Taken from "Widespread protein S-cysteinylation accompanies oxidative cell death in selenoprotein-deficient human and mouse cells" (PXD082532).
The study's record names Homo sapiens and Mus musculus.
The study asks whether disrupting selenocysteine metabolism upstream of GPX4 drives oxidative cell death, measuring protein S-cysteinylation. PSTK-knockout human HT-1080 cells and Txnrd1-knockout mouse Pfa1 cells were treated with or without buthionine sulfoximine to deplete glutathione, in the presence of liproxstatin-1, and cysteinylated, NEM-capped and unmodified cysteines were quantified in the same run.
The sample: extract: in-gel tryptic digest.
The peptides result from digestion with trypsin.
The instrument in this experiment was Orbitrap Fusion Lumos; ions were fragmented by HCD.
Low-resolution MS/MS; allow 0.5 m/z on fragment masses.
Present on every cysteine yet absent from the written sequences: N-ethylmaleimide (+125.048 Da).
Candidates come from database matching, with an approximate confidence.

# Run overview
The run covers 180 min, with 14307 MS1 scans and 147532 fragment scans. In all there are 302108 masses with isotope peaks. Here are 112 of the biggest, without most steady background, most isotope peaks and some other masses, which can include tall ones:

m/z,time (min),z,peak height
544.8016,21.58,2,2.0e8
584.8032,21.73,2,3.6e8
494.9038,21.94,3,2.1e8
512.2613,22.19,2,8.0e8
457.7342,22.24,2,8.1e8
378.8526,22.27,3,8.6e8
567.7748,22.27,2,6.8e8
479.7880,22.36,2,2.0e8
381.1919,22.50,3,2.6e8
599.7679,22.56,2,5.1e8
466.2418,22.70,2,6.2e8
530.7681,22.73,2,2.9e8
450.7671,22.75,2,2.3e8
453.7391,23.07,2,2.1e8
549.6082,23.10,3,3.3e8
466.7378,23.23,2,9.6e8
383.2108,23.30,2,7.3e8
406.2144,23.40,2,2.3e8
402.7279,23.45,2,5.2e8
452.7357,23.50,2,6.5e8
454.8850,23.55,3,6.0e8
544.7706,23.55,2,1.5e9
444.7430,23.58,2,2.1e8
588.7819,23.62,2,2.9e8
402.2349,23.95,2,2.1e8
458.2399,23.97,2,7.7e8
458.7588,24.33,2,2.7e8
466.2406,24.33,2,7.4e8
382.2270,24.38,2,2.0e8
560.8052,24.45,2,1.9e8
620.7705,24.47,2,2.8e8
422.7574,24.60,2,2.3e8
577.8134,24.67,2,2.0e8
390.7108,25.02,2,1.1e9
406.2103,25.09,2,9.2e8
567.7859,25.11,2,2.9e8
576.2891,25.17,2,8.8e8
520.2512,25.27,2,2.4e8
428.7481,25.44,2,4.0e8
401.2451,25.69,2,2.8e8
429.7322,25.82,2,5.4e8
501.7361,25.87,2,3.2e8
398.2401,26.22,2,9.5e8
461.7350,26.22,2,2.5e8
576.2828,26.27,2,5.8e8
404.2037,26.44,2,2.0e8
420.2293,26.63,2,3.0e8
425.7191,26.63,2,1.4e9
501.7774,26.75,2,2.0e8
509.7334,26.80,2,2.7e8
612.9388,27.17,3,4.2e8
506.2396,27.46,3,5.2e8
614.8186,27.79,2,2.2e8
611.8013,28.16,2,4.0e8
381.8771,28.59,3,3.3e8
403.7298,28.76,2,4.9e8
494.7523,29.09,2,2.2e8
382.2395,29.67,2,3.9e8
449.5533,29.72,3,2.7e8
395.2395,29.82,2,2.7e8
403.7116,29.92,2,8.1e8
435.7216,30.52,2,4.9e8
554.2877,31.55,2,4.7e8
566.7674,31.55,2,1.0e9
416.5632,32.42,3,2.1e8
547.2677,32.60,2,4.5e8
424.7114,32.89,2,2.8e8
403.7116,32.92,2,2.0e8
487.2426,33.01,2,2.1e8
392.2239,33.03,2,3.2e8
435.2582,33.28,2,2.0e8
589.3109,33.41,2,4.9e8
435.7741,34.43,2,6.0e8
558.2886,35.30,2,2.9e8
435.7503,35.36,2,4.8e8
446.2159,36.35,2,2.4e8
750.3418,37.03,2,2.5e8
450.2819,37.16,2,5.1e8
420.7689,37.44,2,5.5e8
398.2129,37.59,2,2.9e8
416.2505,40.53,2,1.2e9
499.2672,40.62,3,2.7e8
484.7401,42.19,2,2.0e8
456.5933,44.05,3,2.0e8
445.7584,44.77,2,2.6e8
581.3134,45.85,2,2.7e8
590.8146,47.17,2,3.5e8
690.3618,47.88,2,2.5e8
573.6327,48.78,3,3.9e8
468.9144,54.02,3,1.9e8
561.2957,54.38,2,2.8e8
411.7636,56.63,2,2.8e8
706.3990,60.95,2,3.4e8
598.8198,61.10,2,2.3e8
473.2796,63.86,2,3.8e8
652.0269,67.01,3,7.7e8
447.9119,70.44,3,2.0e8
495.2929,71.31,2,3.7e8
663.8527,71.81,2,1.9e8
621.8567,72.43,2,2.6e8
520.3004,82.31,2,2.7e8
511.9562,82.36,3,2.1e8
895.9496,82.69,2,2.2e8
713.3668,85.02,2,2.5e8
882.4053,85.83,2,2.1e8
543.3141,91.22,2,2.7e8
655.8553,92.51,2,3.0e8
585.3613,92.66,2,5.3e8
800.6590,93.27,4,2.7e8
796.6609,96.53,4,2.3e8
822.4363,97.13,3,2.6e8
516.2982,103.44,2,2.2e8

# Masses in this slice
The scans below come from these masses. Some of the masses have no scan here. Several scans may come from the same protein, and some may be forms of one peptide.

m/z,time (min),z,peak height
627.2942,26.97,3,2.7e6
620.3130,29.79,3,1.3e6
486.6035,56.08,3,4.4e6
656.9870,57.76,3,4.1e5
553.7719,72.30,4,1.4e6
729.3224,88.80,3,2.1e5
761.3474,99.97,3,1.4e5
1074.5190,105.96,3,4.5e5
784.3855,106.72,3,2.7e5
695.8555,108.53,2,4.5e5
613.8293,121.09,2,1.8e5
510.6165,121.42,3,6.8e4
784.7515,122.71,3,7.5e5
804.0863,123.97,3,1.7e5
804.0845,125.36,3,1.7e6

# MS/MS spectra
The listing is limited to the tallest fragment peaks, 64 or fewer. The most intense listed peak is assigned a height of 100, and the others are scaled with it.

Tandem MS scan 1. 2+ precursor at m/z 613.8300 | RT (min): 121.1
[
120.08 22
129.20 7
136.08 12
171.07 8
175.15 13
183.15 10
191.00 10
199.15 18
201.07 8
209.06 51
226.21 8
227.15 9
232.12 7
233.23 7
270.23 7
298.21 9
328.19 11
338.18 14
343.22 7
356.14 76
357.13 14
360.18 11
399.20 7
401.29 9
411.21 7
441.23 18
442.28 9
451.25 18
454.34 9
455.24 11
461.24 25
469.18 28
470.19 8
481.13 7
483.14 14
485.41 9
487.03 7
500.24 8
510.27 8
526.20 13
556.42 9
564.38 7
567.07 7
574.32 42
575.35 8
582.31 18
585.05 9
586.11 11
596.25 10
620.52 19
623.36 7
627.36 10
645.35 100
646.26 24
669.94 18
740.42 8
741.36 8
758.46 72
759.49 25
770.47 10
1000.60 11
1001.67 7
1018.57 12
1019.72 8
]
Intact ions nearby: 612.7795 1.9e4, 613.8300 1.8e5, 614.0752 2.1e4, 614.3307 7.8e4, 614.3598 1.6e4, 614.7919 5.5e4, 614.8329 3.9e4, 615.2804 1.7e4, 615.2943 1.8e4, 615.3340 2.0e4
Call: EGFLLALTQGR and a sodium ion in place of a proton (+21.982 Da), position not fixed by the fragments (confidence 0.90)
From: N-acetyl-D-glucosamine kinase (NAGK, Q9UJ70, Homo sapiens)
Fragment annotation: 175.15 = y1; 232.12 = y2; 360.18 = y3; 461.24 = y4; 574.32 = y5; 645.35 = y6; 758.46 = y7; 1018.57 = y9; 209.06 = b2; 356.14 = b3; 469.18 = b4; 582.31 = b5; 343.22 = y3-NH3; 627.36 = y6-H2O; 740.42 = y7-H2O; 1000.60 = y9-H2O; 191.00 = b2-H2O; 338.18 = b3-H2O; 451.25 = b4-H2O; 564.38 = b5-H2O; 328.19 = a3; 441.23 = a4; 120.08 = imm F; 357.13 = b3 M+1; 470.19 = b4 M+1; 575.35 = y5 M+1; 646.26 = y6 M+1; 759.49 = y7 M+1; 1001.67 = y9-H2O M+1; 1019.72 = y9 M+1

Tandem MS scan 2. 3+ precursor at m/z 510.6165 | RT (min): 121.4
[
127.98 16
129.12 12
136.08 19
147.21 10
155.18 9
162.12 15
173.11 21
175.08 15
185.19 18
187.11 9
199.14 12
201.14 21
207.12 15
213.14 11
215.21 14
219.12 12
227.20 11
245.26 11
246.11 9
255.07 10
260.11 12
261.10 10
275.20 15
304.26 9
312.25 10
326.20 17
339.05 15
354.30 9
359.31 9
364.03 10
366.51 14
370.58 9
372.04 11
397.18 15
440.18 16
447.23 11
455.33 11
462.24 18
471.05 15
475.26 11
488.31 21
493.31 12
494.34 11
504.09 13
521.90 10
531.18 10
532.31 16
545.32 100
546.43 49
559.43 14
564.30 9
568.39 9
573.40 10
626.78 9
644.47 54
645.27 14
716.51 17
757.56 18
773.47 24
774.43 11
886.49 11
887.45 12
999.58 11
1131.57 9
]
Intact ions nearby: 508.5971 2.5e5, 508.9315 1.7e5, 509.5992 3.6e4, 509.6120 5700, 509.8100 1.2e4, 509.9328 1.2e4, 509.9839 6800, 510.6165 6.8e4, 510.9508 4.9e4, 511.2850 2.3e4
Call: AEGAAMLELVGSILR (confidence 0.99)
From: Speckle targeted PIP5K1A-regulated poly(A) polymerase (TUT1, Q9H6E5, Homo sapiens)
Fragment annotation: 175.08 = y1; 488.31 = y4; 545.32 = y5; 644.47 = y6; 757.56 = y7; 999.58 = y9; 201.14 = b2; 531.18 = b6; 773.47 = b8; 493.31 = b10 2+; 521.90 = b11 2+; 173.11 = a2; 886.49 = b9 or y8; 774.43 = b8 M+1

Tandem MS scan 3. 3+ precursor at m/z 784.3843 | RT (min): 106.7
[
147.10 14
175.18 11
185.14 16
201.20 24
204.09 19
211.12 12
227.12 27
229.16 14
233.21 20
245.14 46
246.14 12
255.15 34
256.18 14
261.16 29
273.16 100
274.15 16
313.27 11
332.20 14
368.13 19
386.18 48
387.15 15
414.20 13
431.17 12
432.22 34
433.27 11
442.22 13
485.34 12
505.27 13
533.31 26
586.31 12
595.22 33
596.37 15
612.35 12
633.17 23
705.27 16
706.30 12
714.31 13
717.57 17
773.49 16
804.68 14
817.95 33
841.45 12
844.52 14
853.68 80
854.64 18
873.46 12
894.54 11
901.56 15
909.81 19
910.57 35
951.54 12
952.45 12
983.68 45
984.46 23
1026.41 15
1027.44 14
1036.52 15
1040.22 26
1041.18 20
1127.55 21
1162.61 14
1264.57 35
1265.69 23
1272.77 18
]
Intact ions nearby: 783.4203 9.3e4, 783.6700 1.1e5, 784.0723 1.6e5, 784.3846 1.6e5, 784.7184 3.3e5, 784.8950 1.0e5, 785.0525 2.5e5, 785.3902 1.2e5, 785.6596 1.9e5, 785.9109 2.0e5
Call: [Acetyl]-TELFIAAEGIHTGQFVYCGK (confidence 0.85)
From: Large ribosomal subunit protein uL2 (RPL8, P62917, Homo sapiens)
Fragment annotation: 147.10 = y1; 204.09 = y2; 432.22 = y3; 595.22 = y4; 841.45 = y6; 485.34 = y7 2+; 1026.41 = y8; 1127.55 = y9; 1264.57 = y10; 817.95 = y14 2+; 853.68 = y15 2+; 909.81 = y16 2+; 983.68 = y17 2+; 1040.22 = y18 2+; 273.16 = b2; 386.18 = b3; 533.31 = b4; 414.20 = y3-H2O; 773.49 = y13-H2O 2+; 844.52 = y15-H2O 2+; 255.15 = b2-H2O; 368.13 = b3-H2O; 245.14 = a2; 505.27 = a4; 951.54 = b17-H2O 2+ or y7-H2O; 387.15 = b3 M+1; 433.27 = y3 M+1; 596.37 = y4 M+1; 1265.69 = y10 M+1

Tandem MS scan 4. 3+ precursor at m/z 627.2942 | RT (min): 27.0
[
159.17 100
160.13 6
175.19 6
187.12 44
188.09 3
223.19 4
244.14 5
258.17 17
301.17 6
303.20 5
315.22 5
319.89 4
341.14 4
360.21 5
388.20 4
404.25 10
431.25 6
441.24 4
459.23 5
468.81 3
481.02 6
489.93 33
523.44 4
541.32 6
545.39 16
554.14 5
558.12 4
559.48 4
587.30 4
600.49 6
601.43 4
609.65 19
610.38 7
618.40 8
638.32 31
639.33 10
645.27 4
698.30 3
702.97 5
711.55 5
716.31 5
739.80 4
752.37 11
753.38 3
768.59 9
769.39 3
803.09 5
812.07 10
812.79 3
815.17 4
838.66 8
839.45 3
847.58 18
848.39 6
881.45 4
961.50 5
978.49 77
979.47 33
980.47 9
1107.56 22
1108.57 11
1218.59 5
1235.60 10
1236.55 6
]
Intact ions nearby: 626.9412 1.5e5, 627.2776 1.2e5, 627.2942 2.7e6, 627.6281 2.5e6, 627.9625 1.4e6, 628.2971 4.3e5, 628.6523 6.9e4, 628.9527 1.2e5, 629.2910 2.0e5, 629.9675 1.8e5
Call: SVASGGWQEPENPHTQR (confidence 0.99)
From: Dynactin subunit 4 (DCTN4, Q9UJW0, Homo sapiens)
Fragment annotation: 175.19 = y1; 303.20 = y2; 404.25 = y3; 541.32 = y4; 638.32 = y5; 752.37 = y6; 881.45 = y7; 978.49 = y8; 489.93 = y8 2+; 1107.56 = y9; 1235.60 = y10; 618.40 = y10 2+; 711.55 = y11 2+; 739.80 = y12 2+; 768.59 = y13 2+; 812.07 = y14 2+; 847.58 = y15 2+; 187.12 = b2; 258.17 = b3; 459.23 = b6; 645.27 = b7; 961.50 = y8-NH3; 545.39 = y9-H2O 2+; 1218.59 = y10-NH3; 838.66 = y15-H2O 2+; 431.25 = a6; 609.65 = y10-H2O 2+ or y10-NH3 2+; 639.33 = y5 M+1; 753.38 = y6 M+1; 979.47 = y8 M+1; 1108.57 = y9 M+1; 1236.55 = y10 M+1

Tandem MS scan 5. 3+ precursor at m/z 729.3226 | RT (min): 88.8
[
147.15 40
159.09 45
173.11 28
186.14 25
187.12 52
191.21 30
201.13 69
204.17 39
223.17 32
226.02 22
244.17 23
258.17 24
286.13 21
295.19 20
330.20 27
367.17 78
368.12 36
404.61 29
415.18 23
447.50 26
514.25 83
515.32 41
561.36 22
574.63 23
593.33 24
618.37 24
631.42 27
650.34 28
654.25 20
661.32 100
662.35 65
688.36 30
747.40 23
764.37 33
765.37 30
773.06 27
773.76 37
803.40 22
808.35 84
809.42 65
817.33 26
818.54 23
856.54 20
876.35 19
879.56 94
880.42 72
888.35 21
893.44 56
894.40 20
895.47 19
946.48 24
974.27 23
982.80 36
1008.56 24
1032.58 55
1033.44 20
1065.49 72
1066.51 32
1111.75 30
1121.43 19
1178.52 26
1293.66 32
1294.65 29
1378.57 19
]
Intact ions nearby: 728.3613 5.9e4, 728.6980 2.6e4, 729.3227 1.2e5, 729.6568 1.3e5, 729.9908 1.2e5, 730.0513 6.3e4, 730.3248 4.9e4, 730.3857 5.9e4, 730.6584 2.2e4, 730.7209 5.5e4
Call: KYGETANECGEAFFFYGK (confidence 0.99)
From: Nuclear autoantigenic sperm protein (NASP, P49321, Homo sapiens)
Fragment annotation: 147.15 = y1; 204.17 = y2; 367.17 = y3; 514.25 = y4; 661.32 = y5; 808.35 = y6; 879.56 = y7; 1008.56 = y8; 1065.49 = y9; 1293.66 = y10; 650.34 = b6; 764.37 = b7; 893.44 = b8; 447.50 = b8 2+; 1121.43 = b9; 1178.52 = b10; 654.25 = b11 2+; 1378.57 = b12; 186.14 = y2-H2O; 187.12 = y2-NH3; 747.40 = b7-NH3; 876.35 = b8-NH3; 561.36 = b9 2+ or b5-H2O; 894.40 = b8 M+1; 1066.51 = y9 M+1; 1294.65 = y10 M+1

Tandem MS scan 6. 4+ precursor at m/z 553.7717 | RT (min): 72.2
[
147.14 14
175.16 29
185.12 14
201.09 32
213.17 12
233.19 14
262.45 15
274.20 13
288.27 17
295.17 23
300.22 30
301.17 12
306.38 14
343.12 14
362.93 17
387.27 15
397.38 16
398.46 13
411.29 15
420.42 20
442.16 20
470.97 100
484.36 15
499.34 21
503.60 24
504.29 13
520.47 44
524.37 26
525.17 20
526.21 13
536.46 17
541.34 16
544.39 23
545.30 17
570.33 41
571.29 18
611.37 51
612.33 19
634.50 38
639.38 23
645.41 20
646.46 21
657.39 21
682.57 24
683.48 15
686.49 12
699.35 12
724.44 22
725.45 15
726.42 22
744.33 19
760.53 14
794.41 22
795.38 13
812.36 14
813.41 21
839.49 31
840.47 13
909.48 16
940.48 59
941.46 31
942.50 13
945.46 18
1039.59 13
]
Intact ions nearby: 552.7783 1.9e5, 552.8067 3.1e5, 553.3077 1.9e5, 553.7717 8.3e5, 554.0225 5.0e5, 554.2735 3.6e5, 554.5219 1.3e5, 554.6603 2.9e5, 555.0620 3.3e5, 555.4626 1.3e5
Call: KPTDGASSSNCVTDISHLVR (confidence 0.99)
From: Nuclear autoantigenic sperm protein (NASP, P49321, Homo sapiens)
Fragment annotation: 175.16 = y1; 274.20 = y2; 387.27 = y3; 524.37 = y4; 611.37 = y5; 306.38 = y5 2+; 724.44 = y6; 362.93 = y6 2+; 839.49 = y7; 420.42 = y7 2+; 940.48 = y8; 470.97 = y8 2+; 1039.59 = y9; 520.47 = y9 2+; 634.50 = y10 2+; 442.16 = b4; 499.34 = b5; 570.33 = b6; 657.39 = b7; 744.33 = b8; 945.46 = b10; 639.38 = b7-H2O; 571.29 = b6 M+1; 612.33 = y5 M+1; 840.47 = y7 M+1; 941.46 = y8 M+1

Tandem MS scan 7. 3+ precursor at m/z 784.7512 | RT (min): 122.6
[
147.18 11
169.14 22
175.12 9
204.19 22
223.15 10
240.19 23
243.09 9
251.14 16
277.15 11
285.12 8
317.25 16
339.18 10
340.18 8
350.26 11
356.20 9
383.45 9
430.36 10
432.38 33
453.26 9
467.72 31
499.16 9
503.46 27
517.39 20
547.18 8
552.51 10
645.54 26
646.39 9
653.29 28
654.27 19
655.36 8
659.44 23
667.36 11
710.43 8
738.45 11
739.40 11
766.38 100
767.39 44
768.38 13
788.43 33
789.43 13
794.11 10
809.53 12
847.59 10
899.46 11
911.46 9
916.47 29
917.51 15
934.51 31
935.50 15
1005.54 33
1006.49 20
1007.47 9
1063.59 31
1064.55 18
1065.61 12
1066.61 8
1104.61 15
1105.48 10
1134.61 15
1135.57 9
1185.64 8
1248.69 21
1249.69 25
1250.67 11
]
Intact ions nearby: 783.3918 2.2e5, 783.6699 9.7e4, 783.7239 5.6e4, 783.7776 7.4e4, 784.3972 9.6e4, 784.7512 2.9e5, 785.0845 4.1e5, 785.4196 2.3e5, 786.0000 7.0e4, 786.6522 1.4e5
Call: HLVMGDIPAAVNAFQEAASLLGK (confidence 0.99)
From: Nuclear autoantigenic sperm protein (NASP, P49321, Homo sapiens)
Fragment annotation: 147.18 = y1; 204.19 = y2; 317.25 = y3; 430.36 = y4; 517.39 = y5; 659.44 = y7; 788.43 = y8; 1063.59 = y10; 1134.61 = y11; 1248.69 = y12; 794.11 = y16 2+; 251.14 = b2; 350.26 = b3; 653.29 = b6; 766.38 = b7; 432.38 = b8 2+; 934.51 = b9; 467.72 = b9 2+; 1005.54 = b10; 503.46 = b10 2+; 1104.61 = b11; 645.54 = b13 2+; 847.59 = b16 2+; 223.15 = a2; 453.26 = a4; 738.45 = a7; 916.47 = y9 or b9-H2O; 767.39 = b7 M+1; 789.43 = y8 M+1; 935.50 = b9 M+1; 1006.49 = b10 M+1; 1064.55 = y10 M+1; 1105.48 = b11 M+1; 1135.57 = y11 M+1

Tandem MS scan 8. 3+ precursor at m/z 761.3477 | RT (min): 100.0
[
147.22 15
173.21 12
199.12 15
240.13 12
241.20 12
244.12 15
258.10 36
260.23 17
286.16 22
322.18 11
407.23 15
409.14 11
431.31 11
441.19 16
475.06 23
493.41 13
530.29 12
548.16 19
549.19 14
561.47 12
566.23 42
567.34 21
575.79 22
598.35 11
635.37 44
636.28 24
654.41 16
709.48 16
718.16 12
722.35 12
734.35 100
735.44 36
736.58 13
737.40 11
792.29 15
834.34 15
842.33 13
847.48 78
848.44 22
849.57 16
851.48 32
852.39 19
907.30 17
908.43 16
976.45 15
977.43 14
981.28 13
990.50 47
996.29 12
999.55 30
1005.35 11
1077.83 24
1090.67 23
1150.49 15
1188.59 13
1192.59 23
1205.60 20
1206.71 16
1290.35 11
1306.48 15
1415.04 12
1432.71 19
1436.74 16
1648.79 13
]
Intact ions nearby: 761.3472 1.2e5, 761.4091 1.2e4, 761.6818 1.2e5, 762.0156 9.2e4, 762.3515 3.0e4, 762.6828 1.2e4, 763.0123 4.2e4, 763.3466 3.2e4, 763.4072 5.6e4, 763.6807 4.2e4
Call: N[Deamidated]GLPDHTDPEDNEIVCFLK (confidence 0.95)
From: GTPase-activating protein and VPS9 domain-containing protein 1 (GAPVD1, Q14C86, Homo sapiens)
Fragment annotation: 147.22 = y1; 260.23 = y2; 407.23 = y3; 734.35 = y5; 847.48 = y6; 976.45 = y7; 1090.67 = y8; 1205.60 = y9; 173.21 = b2; 286.16 = b3; 851.48 = b8; 475.06 = b9 2+; 1192.59 = b11; 1306.48 = b12; 1188.59 = y9-NH3; 834.34 = b8-NH3; 530.29 = b10-H2O 2+; 709.48 = b13-H2O 2+; 258.10 = a3; 635.37 = y4 or b6; 735.44 = y5 M+1; 848.44 = y6 M+1; 852.39 = b8 M+1; 1206.71 = y9 M+1

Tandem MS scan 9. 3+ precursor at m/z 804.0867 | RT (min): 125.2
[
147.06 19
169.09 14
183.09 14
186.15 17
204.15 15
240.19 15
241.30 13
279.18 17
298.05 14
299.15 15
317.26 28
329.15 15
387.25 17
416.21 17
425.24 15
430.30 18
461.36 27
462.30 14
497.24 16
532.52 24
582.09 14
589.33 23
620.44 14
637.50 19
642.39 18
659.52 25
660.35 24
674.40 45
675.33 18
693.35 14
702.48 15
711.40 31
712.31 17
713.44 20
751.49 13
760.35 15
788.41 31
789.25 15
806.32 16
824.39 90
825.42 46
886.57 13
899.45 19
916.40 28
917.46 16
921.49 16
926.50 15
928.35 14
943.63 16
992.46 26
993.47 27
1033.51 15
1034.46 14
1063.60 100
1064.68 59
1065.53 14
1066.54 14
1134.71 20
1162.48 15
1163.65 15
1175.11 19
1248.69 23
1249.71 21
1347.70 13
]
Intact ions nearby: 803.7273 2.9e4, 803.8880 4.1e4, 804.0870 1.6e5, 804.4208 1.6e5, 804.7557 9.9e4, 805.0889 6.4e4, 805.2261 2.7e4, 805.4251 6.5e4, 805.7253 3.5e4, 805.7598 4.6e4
Relative to scan 7, this peptide measures about 58.01 Da heavier. The peaks in common include that scan's y2, y3, y4, y7, y8, y10, y11 and y12. Moved by the same mass, divided by the ion's charge: that scan's b6 to 711.40, b7 to 824.39, b8 2+ to 461.36, b9 to 992.46, b11 to 1162.48.
Call: [Acetyl]-HLVM[Oxidation]GDIPAAVNAFQEAASLLGK (confidence 0.60)
From: Nuclear autoantigenic sperm protein (NASP, P49321, Homo sapiens), if the peptide is right
Fragment annotation: 147.06 = y1; 204.15 = y2; 317.26 = y3; 430.30 = y4; 659.52 = y7; 788.41 = y8; 916.40 = y9; 1063.60 = y10; 1134.71 = y11; 1248.69 = y12; 711.40 = b6; 824.39 = b7; 921.49 = b8; 461.36 = b8 2+; 992.46 = b9; 1162.48 = b11; 582.09 = b11 2+; 186.15 = y2-H2O; 642.39 = y7-NH3; 693.35 = b6-H2O; 806.32 = b7-H2O; 532.52 = b10 2+ or y10 2+; 674.40 = y13 2+ or b13 2+; 1347.70 = b13 or y13; 712.31 = b6 M+1; 789.25 = y8 M+1; 825.42 = b7 M+1; 917.46 = y9 M+1; 1064.68 = y10 M+1; 1249.71 = y12 M+1

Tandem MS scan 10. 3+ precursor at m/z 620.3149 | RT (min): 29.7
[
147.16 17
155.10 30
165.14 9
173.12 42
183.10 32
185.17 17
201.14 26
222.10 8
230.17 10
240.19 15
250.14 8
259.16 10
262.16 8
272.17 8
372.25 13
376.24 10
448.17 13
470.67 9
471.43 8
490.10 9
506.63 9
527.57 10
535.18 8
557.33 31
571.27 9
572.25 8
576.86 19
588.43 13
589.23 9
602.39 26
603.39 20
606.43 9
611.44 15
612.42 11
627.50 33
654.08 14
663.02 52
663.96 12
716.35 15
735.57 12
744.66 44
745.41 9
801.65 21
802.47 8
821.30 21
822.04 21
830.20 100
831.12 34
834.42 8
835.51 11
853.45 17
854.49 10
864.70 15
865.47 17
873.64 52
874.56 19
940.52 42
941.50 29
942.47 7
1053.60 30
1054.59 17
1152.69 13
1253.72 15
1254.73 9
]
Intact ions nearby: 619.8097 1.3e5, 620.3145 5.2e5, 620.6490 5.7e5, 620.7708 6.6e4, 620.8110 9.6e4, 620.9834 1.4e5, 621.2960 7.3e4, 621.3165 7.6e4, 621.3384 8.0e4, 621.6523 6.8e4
Call: [Acetyl]-ASGNYATVISHNPETKK (confidence 0.85)
From: Large ribosomal subunit protein uL2 (RPL8, P62917, Homo sapiens)
Fragment annotation: 147.16 = y1; 376.24 = y3; 602.39 = y5; 716.35 = y6; 853.45 = y7; 940.52 = y8; 470.67 = y8 2+; 1053.60 = y9; 527.57 = y9 2+; 1152.69 = y10; 576.86 = y10 2+; 1253.72 = y11; 627.50 = y11 2+; 663.02 = y12 2+; 744.66 = y13 2+; 801.65 = y14 2+; 830.20 = y15 2+; 873.64 = y16 2+; 201.14 = b2; 372.25 = b4; 535.18 = b5; 606.43 = b6; 835.51 = y7-H2O; 654.08 = y12-H2O 2+; 735.57 = y13-H2O 2+; 183.10 = b2-H2O; 240.19 = b3-H2O; 173.12 = a2; 230.17 = a3; 854.49 = y7 M+1; 941.50 = y8 M+1; 1054.59 = y9 M+1; 1254.73 = y11 M+1

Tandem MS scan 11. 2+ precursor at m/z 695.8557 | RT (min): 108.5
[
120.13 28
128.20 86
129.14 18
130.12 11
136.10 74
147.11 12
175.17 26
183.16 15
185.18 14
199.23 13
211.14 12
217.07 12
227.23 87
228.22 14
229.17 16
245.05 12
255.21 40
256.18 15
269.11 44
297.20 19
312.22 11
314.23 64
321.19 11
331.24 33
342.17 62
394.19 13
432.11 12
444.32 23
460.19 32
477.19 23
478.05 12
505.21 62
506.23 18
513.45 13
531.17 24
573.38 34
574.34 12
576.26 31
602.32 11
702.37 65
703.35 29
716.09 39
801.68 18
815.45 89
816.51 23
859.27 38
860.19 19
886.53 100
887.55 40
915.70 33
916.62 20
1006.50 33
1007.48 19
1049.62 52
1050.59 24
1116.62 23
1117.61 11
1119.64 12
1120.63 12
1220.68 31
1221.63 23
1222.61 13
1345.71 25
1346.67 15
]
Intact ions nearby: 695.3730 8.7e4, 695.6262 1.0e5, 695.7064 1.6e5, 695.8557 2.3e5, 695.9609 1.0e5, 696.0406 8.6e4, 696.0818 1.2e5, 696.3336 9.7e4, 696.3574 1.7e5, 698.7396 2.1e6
Call: CLYALEEGIVR (confidence 0.99)
From: Large ribosomal subunit protein bL27m (MRPL27, Q9P0M9, Homo sapiens)
Fragment annotation: 175.17 = y1; 444.32 = y4; 573.38 = y5; 702.37 = y6; 815.45 = y7; 886.53 = y8; 1049.62 = y9; 342.17 = b2; 505.21 = b3; 576.26 = b4; 314.23 = a2; 477.19 = a3; 136.10 = imm Y; 506.23 = b3 M+1; 574.34 = y5 M+1; 703.35 = y6 M+1; 816.51 = y7 M+1; 887.55 = y8 M+1; 1050.59 = y9 M+1

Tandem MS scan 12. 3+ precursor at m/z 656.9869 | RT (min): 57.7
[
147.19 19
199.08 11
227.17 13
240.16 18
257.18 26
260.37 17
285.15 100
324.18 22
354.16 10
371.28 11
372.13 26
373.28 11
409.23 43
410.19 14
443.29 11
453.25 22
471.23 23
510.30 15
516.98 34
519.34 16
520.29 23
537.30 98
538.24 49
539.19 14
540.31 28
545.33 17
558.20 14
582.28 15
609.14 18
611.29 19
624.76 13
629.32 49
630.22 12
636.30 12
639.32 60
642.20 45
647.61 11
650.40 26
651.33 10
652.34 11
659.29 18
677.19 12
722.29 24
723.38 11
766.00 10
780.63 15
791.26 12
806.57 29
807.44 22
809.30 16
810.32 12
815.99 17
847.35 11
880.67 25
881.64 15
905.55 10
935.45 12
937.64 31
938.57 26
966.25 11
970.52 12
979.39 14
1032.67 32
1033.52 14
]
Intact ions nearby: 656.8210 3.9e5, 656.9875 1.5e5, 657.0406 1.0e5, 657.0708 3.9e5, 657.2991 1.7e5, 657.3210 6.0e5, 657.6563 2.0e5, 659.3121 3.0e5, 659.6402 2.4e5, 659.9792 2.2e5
Call: CEHNLSKPEFNPTSIK (confidence 0.99)
From: Dynactin subunit 4 (DCTN4, Q9UJW0, Homo sapiens)
Fragment annotation: 147.19 = y1; 260.37 = y2; 545.33 = y5; 806.57 = y7; 1032.67 = y9; 516.98 = y9 2+; 624.76 = y11 2+; 937.64 = b7; 582.28 = b9 2+; 1033.52 = y9 M+1

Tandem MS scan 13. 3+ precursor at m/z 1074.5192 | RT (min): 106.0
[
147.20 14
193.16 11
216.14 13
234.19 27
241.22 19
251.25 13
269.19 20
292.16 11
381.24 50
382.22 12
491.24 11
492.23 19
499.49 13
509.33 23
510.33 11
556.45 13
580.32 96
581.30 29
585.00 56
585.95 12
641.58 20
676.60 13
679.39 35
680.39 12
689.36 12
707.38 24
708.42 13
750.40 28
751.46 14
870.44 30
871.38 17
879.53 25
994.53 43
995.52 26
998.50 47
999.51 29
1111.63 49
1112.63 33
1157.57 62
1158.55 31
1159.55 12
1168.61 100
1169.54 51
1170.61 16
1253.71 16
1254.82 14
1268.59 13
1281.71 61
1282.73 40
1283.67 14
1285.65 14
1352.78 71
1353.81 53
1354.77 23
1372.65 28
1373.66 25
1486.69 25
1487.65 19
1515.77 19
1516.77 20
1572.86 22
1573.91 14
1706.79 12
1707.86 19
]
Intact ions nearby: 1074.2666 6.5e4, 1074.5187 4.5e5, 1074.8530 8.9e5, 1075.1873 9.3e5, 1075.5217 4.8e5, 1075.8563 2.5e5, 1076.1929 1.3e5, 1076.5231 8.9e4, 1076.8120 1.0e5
Call: [Acetyl]-LLAETHYQLGLAYGYNSQYDEAVAQFSK (confidence 0.30)
From: Nuclear autoantigenic sperm protein (NASP, P49321, Homo sapiens), if the peptide is right
Fragment annotation: 147.20 = y1; 234.19 = y2; 381.24 = y3; 509.33 = y4; 580.32 = y5; 679.39 = y6; 750.40 = y7; 879.53 = y8; 994.53 = y9; 1157.57 = y10; 1285.65 = y11; 1372.65 = y12; 1486.69 = y13; 1706.79 = y15; 269.19 = b2; 707.38 = b6; 870.44 = b7; 998.50 = b8; 1111.63 = b9; 556.45 = b9 2+; 1168.61 = b10; 585.00 = b10 2+; 1281.71 = b11; 641.58 = b11 2+; 1352.78 = b12; 1515.77 = b13; 1572.86 = b14; 216.14 = y2-H2O; 491.24 = y4-H2O; 492.23 = y4-NH3; 1268.59 = y11-NH3; 251.25 = b2-H2O; 689.36 = b6-H2O; 241.22 = a2; 1253.71 = a11; 382.22 = y3 M+1; 581.30 = y5 M+1; 680.39 = y6 M+1; 708.42 = b6 M+1; 751.46 = y7 M+1; 871.38 = b7 M+1; 995.52 = y9 M+1; 999.51 = b8 M+1; 1158.55 = y10 M+1; 1169.54 = b10 M+1; 1282.73 = b11 M+1; 1353.81 = b12 M+1; 1373.66 = y12 M+1; 1487.65 = y13 M+1; 1516.77 = b13 M+1; 1573.91 = b14 M+1

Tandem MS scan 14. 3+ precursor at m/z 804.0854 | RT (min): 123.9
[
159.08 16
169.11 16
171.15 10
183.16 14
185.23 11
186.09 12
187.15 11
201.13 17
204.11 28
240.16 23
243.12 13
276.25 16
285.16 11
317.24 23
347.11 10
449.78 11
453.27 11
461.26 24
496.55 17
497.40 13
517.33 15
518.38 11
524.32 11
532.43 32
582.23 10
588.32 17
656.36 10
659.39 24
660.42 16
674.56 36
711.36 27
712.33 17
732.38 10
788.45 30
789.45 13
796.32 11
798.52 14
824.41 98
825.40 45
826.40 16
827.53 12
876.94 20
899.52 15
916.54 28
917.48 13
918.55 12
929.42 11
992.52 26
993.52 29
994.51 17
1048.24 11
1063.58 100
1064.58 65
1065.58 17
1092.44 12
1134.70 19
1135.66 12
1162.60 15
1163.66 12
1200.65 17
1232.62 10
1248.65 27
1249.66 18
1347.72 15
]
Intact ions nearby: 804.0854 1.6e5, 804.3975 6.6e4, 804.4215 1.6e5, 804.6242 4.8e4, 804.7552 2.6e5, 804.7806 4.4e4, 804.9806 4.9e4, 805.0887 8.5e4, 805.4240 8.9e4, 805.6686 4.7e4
Call: not identified

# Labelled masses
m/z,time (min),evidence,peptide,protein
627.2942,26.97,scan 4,SVASGGWQEPENPHTQR,DCTN4
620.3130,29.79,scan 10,[Acetyl]-ASGNYATVISHNPETKK,RPL8
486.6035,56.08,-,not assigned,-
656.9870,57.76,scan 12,CEHNLSKPEFNPTSIK,DCTN4
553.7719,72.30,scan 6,KPTDGASSSNCVTDISHLVR,NASP
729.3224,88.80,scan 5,KYGETANECGEAFFFYGK,NASP
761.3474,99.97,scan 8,N[Deamidated]GLPDHTDPEDNEIVCFLK,GAPVD1
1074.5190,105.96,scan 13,[Acetyl]-LLAETHYQLGLAYGYNSQYDEAVAQFSK (only a guess),"NASP, if the peptide is right"
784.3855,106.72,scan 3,[Acetyl]-TELFIAAEGIHTGQFVYCGK,RPL8
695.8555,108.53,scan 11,CLYALEEGIVR,MRPL27
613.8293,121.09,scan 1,EGFLLALTQGR with a sodium ion in place of a proton (+21.982 Da) (unlocalised),NAGK
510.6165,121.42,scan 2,AEGAAMLELVGSILR,TUT1
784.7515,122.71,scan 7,HLVMGDIPAAVNAFQEAASLLGK,NASP
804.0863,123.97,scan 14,not assigned,-
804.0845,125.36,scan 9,[Acetyl]-HLVM[Oxidation]GDIPAAVNAFQEAASLLGK (uncertain),"NASP, if the peptide is right"

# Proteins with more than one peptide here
- Scans 3 and 10: 2 peptides of Large ribosomal subunit protein uL2 (RPL8, P62917, Homo sapiens). These scans cover residues 73-92 and 129-145 of its 257 residues.
- Scans 4 and 12: 2 peptides of Dynactin subunit 4 (DCTN4, Q9UJW0, Homo sapiens). These scans cover residues 127-143 and 280-295 of its 460 residues.
- Scans 5, 6 and 7: 3 peptides of Nuclear autoantigenic sperm protein (NASP, P49321, Homo sapiens). These scans cover residues 53-93 and 698-717 of its 788 residues. Scans 9 and 13 may belong here too.